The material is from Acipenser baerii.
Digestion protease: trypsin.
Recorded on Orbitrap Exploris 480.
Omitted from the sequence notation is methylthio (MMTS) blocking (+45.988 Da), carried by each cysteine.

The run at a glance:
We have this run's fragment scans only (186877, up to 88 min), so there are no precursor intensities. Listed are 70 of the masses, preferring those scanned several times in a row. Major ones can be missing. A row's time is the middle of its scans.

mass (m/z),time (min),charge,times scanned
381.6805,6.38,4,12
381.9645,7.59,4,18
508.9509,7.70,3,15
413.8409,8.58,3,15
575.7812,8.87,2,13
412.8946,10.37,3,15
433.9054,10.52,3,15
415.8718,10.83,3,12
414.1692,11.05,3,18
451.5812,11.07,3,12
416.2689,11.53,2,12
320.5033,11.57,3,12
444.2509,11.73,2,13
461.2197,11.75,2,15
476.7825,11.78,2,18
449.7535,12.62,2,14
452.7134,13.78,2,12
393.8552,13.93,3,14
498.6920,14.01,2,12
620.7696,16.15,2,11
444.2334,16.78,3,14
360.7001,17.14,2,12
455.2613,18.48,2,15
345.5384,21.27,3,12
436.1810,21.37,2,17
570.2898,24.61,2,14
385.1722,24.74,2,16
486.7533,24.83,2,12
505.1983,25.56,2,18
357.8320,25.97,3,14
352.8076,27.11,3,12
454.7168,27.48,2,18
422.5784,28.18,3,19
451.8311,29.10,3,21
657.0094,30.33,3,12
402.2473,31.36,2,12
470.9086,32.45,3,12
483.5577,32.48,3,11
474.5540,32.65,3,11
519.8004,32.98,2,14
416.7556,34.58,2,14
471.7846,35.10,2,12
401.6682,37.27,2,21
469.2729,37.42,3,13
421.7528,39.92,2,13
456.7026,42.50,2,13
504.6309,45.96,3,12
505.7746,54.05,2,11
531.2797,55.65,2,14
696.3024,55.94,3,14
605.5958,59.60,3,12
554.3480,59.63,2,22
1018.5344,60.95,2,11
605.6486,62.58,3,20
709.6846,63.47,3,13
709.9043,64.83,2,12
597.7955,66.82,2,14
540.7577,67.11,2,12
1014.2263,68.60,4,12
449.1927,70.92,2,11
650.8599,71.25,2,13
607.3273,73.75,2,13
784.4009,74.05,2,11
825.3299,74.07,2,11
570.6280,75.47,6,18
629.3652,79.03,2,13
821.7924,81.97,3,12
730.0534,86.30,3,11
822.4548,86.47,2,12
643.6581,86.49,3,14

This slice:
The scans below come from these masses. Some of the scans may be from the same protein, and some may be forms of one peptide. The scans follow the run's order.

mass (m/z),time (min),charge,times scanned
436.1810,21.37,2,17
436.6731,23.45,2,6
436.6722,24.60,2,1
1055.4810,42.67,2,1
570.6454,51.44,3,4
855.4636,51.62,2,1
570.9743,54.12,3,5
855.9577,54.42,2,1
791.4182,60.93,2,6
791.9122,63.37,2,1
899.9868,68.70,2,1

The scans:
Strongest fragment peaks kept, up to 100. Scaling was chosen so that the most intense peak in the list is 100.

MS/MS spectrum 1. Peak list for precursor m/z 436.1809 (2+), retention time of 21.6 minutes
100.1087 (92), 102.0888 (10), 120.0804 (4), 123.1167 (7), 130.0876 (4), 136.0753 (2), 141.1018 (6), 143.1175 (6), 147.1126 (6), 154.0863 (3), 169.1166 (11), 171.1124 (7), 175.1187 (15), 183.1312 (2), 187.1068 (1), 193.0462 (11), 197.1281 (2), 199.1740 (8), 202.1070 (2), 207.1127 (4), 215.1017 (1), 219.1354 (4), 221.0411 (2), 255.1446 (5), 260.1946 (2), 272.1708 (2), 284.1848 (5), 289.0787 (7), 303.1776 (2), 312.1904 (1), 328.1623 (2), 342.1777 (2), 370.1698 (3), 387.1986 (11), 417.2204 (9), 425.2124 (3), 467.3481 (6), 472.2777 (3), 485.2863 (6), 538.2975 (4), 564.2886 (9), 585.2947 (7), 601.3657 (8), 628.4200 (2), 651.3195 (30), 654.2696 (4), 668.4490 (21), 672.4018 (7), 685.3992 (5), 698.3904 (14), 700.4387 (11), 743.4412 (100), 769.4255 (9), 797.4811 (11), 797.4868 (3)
Explained peaks:
175.12,y1 +R
303.18,y2 +Q
417.22,y3 +N
564.29,y4 +F
651.32,y5 +S
221.04,b2 +AC
193.05,a2
120.08,immonium F
Peptide candidates:
1. ACSFNQR (near certain)

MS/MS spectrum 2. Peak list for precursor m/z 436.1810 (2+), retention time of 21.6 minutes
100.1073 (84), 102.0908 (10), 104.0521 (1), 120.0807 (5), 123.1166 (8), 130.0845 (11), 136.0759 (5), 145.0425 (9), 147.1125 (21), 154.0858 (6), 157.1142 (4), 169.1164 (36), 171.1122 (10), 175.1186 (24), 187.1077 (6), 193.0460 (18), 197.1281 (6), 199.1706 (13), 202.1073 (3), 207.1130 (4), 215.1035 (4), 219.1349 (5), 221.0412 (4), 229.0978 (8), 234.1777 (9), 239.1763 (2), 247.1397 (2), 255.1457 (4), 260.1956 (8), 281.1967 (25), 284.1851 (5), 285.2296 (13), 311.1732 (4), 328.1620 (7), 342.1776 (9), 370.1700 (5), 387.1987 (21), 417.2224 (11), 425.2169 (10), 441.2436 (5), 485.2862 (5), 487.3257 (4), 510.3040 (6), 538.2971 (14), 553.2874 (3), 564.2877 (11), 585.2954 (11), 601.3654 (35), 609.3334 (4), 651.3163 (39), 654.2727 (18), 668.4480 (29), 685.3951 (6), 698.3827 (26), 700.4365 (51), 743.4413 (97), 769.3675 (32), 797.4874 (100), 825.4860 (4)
Same precursor as scan 1 and at about the same time. The peaks in common include that scan's b2, y1, y3, y4 and y5.
Explained peaks:
175.12,y1 +R
417.22,y3 +NQ
564.29,y4 +F
651.32,y5 +S
221.04,b2 +AC
193.05,a2
120.08,immonium F
Peptide candidates:
1. ACSFNQR (very likely)

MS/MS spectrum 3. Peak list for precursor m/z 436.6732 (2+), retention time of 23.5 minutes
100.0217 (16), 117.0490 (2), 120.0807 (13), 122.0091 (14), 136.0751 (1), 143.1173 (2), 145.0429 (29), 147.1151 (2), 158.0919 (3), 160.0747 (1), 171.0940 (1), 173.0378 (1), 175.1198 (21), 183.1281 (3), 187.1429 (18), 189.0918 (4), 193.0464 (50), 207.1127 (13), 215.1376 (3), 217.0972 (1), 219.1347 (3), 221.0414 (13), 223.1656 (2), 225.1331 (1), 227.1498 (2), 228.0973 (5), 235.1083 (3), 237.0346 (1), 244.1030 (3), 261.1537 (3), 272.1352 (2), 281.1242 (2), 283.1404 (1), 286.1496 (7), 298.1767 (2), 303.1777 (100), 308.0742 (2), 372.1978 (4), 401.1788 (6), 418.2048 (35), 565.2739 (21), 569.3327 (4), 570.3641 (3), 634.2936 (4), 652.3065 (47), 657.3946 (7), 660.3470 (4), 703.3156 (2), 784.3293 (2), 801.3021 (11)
Compared with scan 2, the neutral mass is about 0.98 Da heavier. The peaks in common include that scan's b2 and y1. Moved by the same mass: scan 2's y3 to 418.20, y4 to 565.27, y5 to 652.31.
Explained peaks:
175.12,y1 +R
303.18,y2 +Q
418.20,y3 +N(deam)
565.27,y4 +F
283.14,y4(2+)
652.31,y5 +S
801.30,y6 +C
221.04,b2 +AC
308.07,b3 +S
158.09,y1-NH3
286.15,y2-NH3
401.18,y3-NH3
634.29,y5-H2O
193.05,a2
207.11,SF-CO internal
217.10,SF-H2O internal
235.11,SF internal
237.03,CS internal
120.08,immonium F
Peptide candidates:
1. ACSFN(deam)QR (near certain)

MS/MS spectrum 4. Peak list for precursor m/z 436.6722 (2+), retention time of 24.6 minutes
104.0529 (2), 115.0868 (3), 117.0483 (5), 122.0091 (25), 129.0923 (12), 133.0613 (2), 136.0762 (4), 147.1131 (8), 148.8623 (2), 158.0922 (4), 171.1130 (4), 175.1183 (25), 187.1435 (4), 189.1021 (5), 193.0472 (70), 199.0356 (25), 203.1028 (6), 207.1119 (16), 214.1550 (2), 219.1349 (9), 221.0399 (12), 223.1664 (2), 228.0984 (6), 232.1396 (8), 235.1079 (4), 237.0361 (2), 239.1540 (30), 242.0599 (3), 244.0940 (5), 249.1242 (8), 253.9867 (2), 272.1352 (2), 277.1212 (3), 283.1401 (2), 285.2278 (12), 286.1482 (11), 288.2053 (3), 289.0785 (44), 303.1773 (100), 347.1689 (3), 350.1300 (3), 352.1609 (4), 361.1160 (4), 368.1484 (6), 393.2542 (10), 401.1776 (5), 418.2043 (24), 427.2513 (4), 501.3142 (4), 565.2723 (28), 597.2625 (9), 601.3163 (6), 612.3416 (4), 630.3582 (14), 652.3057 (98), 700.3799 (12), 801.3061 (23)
The same precursor as scan 3. The peaks in common include scan 3's b2, y1, y2, y3, y4, y4(2+), y5 and y6.
Explained peaks:
175.12,y1 +R
303.18,y2 +Q
418.20,y3 +N(deam)
565.27,y4 +F
283.14,y4(2+)
652.31,y5 +S
801.31,y6 +C
221.04,b2 +AC
158.09,y1-NH3
286.15,y2-NH3
401.18,y3-NH3
193.05,a2
207.11,SF-CO internal
235.11,SF internal
237.04,CS internal
244.09,N(deam)Q internal
Peptide candidates:
1. ACSFN(deam)QR (near certain)

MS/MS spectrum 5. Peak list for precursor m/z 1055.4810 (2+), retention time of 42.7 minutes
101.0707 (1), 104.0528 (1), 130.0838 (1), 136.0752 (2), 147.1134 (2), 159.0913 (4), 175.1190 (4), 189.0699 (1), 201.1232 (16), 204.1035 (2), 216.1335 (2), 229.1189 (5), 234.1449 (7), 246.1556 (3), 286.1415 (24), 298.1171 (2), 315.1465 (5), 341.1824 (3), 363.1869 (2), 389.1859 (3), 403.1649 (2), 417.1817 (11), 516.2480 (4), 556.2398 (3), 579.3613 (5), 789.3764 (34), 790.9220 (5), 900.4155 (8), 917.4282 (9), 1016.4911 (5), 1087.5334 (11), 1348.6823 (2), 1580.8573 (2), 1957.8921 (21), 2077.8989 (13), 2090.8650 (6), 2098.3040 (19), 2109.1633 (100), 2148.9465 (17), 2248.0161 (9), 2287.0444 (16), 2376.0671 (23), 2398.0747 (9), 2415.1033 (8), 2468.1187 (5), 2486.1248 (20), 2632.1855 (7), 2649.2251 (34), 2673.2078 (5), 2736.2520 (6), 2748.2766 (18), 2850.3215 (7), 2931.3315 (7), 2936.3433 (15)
Explained peaks: -
Peptide candidates: no reliable match

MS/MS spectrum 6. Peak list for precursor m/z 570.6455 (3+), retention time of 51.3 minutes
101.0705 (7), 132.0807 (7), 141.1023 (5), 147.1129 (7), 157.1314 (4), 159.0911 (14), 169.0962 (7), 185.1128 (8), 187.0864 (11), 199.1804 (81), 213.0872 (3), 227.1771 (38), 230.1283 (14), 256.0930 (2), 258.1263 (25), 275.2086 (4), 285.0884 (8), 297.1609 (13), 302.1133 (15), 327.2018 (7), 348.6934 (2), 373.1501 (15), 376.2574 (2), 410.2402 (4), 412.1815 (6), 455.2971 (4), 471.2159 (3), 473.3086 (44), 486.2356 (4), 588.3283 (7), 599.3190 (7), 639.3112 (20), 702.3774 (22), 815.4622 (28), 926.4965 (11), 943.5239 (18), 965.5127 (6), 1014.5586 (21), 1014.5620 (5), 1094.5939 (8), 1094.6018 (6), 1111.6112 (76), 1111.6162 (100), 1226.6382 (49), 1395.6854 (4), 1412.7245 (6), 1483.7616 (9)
Explained peaks:
147.11,y1 +K
275.21,y2 +K
376.26,y3 +T
473.31,y4 +P
588.33,y5 +D
702.38,y6 +N
815.46,y7 +L
943.52,y8 +Q
1014.56,y9 +A
1111.61,y10 +P
1226.64,y11 +D
1412.72,y12 +W
1483.76,y13 +A
227.18,b2 +LL
599.32,b5 +AWD
455.30,y4-H2O
926.50,y8-NH3
1094.59,y10-NH3
1395.69,y12-NH3
199.18,a2
141.10,PA-CO internal
169.10,PA internal
213.09,DP internal
230.13,AW-CO internal
258.13,AW internal
302.11,WD internal
327.20,PTK internal
373.15,AWD internal
410.24,PAQL internal
412.18,DPAQ internal
486.24,LAWD internal
639.31,PAQLND internal
101.07,immonium Q
159.09,immonium W
Peptide candidates:
1. LLAWDPAQLNDPTKK (near certain)

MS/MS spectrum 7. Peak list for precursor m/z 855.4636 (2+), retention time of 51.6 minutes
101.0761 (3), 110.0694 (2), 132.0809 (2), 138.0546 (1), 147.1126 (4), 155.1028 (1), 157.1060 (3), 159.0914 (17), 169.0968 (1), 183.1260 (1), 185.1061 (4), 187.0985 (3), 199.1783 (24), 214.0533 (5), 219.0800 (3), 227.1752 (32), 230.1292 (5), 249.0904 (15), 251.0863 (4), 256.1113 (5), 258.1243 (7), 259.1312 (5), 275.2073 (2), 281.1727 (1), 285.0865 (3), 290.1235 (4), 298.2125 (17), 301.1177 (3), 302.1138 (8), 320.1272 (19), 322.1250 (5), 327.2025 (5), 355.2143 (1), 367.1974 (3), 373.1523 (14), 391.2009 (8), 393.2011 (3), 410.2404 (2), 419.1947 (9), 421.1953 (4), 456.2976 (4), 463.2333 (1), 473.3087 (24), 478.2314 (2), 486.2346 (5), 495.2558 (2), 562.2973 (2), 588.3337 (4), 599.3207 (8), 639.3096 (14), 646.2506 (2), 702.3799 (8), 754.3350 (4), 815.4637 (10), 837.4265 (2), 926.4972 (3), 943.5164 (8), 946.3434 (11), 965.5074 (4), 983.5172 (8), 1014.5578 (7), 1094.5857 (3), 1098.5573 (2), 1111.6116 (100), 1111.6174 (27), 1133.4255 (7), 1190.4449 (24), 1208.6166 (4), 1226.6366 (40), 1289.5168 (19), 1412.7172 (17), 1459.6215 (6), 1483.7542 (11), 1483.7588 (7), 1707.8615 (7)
The same neutral mass as scan 6, at another charge and at about the same time. Recurring here: scan 6's y6, y7, y8, y9, y10, y11, y12 and y13.
Explained peaks:
147.11,y1 +K
275.21,y2 +K
473.31,y4 +PT
588.33,y5 +D
702.38,y6 +N
815.46,y7 +L
943.52,y8 +Q
1014.56,y9 +A
1111.61,y10 +P
1226.64,y11 +D
1412.72,y12 +W
1483.75,y13 +A
227.18,b2 +LL
298.21,b3 +A
599.32,b5 +WD
926.50,y8-NH3
1094.59,y10-NH3
1208.62,y11-H2O
199.18,a2
169.10,PA internal
230.13,AW-CO internal
258.12,AW internal
302.11,WD internal
327.20,PTK internal
373.15,AWD internal
410.24,PAQL internal
486.23,LAWD internal
639.31,PAQLND internal
159.09,immonium W
Peptide candidates:
1. LLAWDPAQLNDPTKK (near certain)

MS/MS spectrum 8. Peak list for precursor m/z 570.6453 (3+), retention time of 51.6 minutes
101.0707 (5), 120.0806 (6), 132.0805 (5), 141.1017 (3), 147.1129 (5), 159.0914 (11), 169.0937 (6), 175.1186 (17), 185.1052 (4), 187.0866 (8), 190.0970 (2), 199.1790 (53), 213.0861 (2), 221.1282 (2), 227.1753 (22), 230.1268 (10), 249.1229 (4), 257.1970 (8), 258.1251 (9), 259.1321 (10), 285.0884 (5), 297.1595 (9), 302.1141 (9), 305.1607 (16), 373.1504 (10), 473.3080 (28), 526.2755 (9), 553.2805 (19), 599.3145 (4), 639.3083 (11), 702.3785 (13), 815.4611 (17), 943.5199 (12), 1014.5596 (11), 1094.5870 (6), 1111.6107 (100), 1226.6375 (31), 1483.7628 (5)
Same precursor as scan 6 and at about the same time. Shared peaks include scan 6's y4, y6, y7, y8, y9, y10, y11 and y13.
Explained peaks:
147.11,y1 +K
473.31,y4 +PTK
702.38,y6 +ND
815.46,y7 +L
943.52,y8 +Q
1014.56,y9 +A
1111.61,y10 +P
1226.64,y11 +D
1483.76,y13 +AW
227.18,b2 +LL
599.31,b5 +AWD
257.20,y2-H2O
1094.59,y10-NH3
199.18,a2
213.09,DP internal
230.13,AW-CO internal
258.13,AW internal
302.11,WD internal
373.15,AWD internal
639.31,PAQLND internal
101.07,immonium Q
159.09,immonium W
Peptide candidates:
1. LLAWDPAQLNDPTKK (near certain)

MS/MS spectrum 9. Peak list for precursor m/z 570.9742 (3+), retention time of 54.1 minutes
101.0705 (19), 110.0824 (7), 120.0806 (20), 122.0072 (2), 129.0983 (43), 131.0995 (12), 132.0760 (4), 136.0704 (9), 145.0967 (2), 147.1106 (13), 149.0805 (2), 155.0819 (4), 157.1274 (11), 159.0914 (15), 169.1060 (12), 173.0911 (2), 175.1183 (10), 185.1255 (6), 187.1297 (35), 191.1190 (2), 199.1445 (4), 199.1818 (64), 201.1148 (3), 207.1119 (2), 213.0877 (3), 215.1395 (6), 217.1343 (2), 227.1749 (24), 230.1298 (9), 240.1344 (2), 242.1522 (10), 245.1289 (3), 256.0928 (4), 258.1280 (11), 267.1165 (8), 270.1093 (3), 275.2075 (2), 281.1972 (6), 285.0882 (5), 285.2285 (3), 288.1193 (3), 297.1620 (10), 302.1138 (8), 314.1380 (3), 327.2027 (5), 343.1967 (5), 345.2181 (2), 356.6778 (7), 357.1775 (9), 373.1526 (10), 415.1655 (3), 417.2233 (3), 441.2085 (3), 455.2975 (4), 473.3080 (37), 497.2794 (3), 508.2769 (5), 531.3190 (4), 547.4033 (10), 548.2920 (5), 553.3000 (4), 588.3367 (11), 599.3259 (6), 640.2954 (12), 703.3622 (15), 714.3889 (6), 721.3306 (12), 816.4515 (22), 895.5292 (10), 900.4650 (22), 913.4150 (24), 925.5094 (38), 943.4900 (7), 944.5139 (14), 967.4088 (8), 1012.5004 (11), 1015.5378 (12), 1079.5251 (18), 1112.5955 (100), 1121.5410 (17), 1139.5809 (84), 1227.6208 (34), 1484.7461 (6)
Relative to scan 6, the neutral mass is about 0.99 Da heavier. Shared peaks include scan 6's b2, b5, y1, y2, y4 and y5. Shifted by that mass: that scan's y6 to 703.36, y7 to 816.45, y8 to 944.51, y9 to 1015.54, y10 to 1112.60.
Explained peaks:
147.11,y1 +K
275.21,y2 +K
473.31,y4 +PT
588.34,y5 +D
703.36,y6 +N(deam)
816.45,y7 +L
944.51,y8 +Q
1015.54,y9 +A
508.28,y9(2+)
1112.60,y10 +P
1227.62,y11 +D
1484.75,y13 +AW
227.17,b2 +LL
599.33,b5 +AWD
455.30,y4-H2O
548.29,y10-NH3(2+)
199.18,a2
327.20,PTK internal
357.18,QLN(deam) internal
373.15,AWD internal
640.30,PAQLN(deam)D internal
101.07,immonium Q
159.09,immonium W
Peptide candidates:
1. LLAWDPAQLN(deam)DPTKK (near certain)

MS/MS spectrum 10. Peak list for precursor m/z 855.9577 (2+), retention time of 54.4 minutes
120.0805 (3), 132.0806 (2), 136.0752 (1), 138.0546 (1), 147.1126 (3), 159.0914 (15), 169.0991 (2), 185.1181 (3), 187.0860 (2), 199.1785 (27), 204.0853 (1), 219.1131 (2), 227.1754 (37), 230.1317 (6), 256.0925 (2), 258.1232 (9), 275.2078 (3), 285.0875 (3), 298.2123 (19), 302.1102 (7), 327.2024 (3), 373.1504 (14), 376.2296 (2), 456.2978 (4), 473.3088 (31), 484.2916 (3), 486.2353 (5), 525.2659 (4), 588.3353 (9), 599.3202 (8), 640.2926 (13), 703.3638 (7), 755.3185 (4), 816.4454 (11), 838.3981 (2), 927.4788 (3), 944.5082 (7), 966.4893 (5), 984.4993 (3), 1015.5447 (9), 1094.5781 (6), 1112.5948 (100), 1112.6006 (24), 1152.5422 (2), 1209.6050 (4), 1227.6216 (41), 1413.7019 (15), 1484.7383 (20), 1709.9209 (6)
The same neutral mass as scan 9, in a different charge state and at about the same time. Shared peaks include scan 9's y5, y6, y7, y8, y9, y10, y11 and y13.
Explained peaks:
147.11,y1 +K
275.21,y2 +K
473.31,y4 +PT
588.34,y5 +D
703.36,y6 +N(deam)
816.45,y7 +L
944.51,y8 +Q
1015.54,y9 +A
1112.59,y10 +P
1227.62,y11 +D
1413.70,y12 +W
1484.74,y13 +A
227.18,b2 +LL
298.21,b3 +A
484.29,b4 +W
599.32,b5 +D
927.48,y8-NH3
1094.58,y10-H2O
1209.61,y11-H2O
199.18,a2
456.30,a4
169.10,PA internal
258.12,AW internal
327.20,PTK internal
373.15,AWD internal
486.24,LAWD internal
525.27,PAQLN(deam) internal
640.29,PAQLN(deam)D internal
159.09,immonium W
Peptide candidates:
1. LLAWDPAQLN(deam)DPTKK (near certain)

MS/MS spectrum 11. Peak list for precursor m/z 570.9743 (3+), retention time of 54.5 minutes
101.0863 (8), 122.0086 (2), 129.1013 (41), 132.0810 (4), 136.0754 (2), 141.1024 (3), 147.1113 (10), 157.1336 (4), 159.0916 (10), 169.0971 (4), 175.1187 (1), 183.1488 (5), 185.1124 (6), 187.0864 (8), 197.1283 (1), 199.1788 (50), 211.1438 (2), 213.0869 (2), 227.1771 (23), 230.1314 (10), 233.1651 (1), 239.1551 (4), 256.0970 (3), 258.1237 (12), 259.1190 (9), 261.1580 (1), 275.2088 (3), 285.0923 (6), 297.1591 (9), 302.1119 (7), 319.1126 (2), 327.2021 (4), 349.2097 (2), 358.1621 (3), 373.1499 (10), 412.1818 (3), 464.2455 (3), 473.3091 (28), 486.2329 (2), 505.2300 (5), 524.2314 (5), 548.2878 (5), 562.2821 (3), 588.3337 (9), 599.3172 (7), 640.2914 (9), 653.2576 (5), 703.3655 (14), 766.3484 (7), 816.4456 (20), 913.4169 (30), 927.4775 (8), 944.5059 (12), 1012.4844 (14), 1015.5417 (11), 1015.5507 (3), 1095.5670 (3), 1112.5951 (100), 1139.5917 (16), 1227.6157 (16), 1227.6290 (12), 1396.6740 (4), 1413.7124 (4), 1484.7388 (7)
The same neutral mass as scan 10, at another charge and at about the same time. Recurring here: scan 10's y6, y7, y8, y9, y10, y11, y12 and y13.
Explained peaks:
147.11,y1 +K
275.21,y2 +K
473.31,y4 +PT
588.33,y5 +D
703.37,y6 +N(deam)
816.45,y7 +L
944.51,y8 +Q
1015.54,y9 +A
1112.60,y10 +P
1227.62,y11 +D
1413.71,y12 +W
1484.74,y13 +A
227.18,b2 +LL
599.32,b5 +AWD
129.10,y1-H2O
927.48,y8-NH3
464.25,y8-NH3(2+)
1095.57,y10-NH3
548.29,y10-NH3(2+)
1396.67,y12-NH3
199.18,a2
141.10,PA-CO internal
169.10,PA internal
213.09,DP internal
258.12,AW internal
302.11,WD internal
327.20,PTK internal
373.15,AWD internal
412.18,DPAQ internal
486.23,LAWD internal
640.29,PAQLN(deam)D internal
159.09,immonium W
Peptide candidates:
1. LLAWDPAQLN(deam)DPTKK (near certain)

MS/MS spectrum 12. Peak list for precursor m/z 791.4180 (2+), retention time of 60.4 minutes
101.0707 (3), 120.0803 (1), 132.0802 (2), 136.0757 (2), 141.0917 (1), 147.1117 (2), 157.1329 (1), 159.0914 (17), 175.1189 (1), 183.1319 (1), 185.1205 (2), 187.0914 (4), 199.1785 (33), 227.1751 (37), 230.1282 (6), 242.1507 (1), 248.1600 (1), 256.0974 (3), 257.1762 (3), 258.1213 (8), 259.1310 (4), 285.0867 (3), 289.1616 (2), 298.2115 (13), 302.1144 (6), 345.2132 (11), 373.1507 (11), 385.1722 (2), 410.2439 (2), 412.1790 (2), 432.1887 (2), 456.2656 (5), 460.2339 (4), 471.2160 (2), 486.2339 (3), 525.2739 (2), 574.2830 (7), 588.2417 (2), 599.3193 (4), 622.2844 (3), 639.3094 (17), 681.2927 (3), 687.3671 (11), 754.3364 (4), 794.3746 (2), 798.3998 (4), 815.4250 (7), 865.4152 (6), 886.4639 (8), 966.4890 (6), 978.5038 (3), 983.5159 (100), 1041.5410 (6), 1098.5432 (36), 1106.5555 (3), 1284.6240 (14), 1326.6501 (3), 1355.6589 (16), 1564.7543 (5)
Relative to scan 7, this peptide measures about 128.09 Da lighter. Recurring here: scan 7's b2, b3, b5 and y1. Shifted by that mass: scan 7's y4 to 345.21 (y3 here), y6 to 574.28 (y5 here), y7 to 687.37 (y6 here), y8 to 815.43 (y7 here), y9 to 886.46 (y8 here).
Explained peaks:
147.11,y1 +K
248.16,y2 +T
345.21,y3 +P
574.28,y5 +ND
687.37,y6 +L
815.43,y7 +Q
886.46,y8 +A
983.52,y9 +P
1098.54,y10 +D
1284.62,y11 +W
1355.66,y12 +A
227.18,b2 +LL
298.21,b3 +A
599.32,b5 +WD
798.40,y7-NH3
966.49,y9-NH3
199.18,a2
230.13,AW-CO internal
242.15,QL internal
258.12,AW internal
302.11,WD internal
373.15,AWD internal
471.22,QLND internal
486.23,LAWD internal
639.31,PAQLND internal
101.07,immonium Q
159.09,immonium W
Peptide candidates:
1. LLAWDPAQLNDPTK (near certain)
Probably co-isolated: QQGYQIAIYNDNR, 2+, precursor 791.89. Ions: y1 175.12, y2 289.16, y5 681.29, y6 794.37, y7 865.42, y8 978.50, y9 1106.56, y11 1326.65

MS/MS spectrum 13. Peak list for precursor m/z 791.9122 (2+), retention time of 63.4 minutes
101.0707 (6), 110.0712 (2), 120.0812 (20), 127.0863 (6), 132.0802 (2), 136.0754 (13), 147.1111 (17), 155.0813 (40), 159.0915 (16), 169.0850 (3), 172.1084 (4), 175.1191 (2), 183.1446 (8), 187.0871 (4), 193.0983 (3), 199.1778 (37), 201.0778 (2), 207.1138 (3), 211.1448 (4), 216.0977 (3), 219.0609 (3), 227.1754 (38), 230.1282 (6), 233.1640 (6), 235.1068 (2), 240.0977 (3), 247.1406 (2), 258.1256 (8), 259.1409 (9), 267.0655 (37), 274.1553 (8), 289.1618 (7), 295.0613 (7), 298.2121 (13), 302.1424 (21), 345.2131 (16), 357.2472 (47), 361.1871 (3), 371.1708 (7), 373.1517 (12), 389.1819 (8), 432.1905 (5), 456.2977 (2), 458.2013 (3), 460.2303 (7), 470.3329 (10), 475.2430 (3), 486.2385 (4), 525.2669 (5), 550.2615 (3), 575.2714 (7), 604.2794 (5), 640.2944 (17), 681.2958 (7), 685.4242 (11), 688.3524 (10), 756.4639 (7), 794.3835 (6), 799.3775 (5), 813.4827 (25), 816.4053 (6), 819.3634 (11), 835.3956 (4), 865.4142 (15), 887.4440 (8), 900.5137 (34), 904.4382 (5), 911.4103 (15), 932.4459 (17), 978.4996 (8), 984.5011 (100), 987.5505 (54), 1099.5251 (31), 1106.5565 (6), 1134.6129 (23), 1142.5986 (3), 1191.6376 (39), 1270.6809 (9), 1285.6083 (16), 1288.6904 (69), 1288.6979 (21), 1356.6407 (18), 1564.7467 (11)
Against scan 12, this peptide measures about 0.99 Da heavier. Shared peaks include that scan's b2, b3, y1 and y3. Shifted by that mass: scan 12's y5 to 575.27, y6 to 688.35, y7 to 816.41, y8 to 887.44, y9 to 984.50.
Explained peaks:
147.11,y1 +K
345.21,y3 +PT
575.27,y5 +N(deam)D
688.35,y6 +L
816.41,y7 +Q
887.44,y8 +A
984.50,y9 +P
1099.53,y10 +D
550.26,y10(2+)
1285.61,y11 +W
1356.64,y12 +A
227.18,b2 +LL
298.21,b3 +A
799.38,y7-NH3
1106.56,b10-NH3
199.18,a2
373.15,AWD internal
525.27,PAQLN(deam) internal
640.29,PAQLN(deam)D internal
101.07,immonium Q
159.09,immonium W
Peptide candidates:
1. LLAWDPAQLN(deam)DPTK (near certain)

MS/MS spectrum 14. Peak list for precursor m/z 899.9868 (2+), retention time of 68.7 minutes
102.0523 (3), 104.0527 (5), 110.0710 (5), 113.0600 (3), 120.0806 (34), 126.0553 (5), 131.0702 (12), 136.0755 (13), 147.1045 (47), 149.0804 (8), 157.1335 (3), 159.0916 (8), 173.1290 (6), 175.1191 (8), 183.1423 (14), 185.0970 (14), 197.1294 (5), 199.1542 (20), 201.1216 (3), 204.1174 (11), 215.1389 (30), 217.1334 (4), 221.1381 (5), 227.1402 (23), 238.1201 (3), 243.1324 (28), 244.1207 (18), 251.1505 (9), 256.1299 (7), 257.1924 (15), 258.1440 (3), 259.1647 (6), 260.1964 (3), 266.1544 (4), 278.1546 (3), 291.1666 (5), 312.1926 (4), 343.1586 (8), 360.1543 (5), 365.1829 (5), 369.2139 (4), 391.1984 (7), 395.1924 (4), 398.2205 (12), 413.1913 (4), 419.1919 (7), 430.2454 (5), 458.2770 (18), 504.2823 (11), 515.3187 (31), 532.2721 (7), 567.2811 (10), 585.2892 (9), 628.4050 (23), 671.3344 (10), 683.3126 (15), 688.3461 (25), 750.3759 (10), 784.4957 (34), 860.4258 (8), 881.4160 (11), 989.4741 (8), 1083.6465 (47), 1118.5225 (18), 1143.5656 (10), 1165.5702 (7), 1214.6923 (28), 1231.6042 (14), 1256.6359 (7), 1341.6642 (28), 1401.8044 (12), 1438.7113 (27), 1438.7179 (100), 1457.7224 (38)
Explained peaks:
260.20,y2 +IK
515.32,y5 +GPT
628.41,y6 +L
784.50,y8 +GV
1083.65,y11 +GEL
1214.69,y12 +M
243.13,b2 +EI
585.29,b5 +VNE
1341.66,b13
1438.72,b14 +P
567.28,b5-H2O
215.14,a2
238.12,GPT-H2O internal
256.13,GPT internal
312.19,PTI internal
343.16,VNE internal
369.21,LGPT internal
104.05,immonium M
Peptide candidates:
1. EIVNEMGELGVLGPTIK (near certain)

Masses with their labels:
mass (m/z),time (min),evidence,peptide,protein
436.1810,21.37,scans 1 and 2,ACSFNQR,ZP3
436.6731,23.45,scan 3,ACSFN(deam)QR,ZP3
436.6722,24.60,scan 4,ACSFN(deam)QR,ZP3
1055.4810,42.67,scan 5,no label,-
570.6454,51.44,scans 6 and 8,LLAWDPAQLNDPTKK,ZP3
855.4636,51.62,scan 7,LLAWDPAQLNDPTKK,ZP3
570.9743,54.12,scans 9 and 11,LLAWDPAQLN(deam)DPTKK,ZP3
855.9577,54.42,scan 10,LLAWDPAQLN(deam)DPTKK,ZP3
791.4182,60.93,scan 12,LLAWDPAQLNDPTK,ZP3
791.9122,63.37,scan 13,LLAWDPAQLN(deam)DPTK,ZP3
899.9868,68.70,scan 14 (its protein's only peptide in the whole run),EIVNEMGELGVLGPTIK,GCDH (rests on one peptide)

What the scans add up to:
- Scans 1, 2, 3, 4, 6, 7, 8, 9, 10, 11, 12 and 13: 3 peptides of Zona pellucida sperm-binding protein 3-like (ZP3, A0AAD8CXQ4, Acipenser oxyrinchus). These scans cover residues 254-275 of its 278 residues.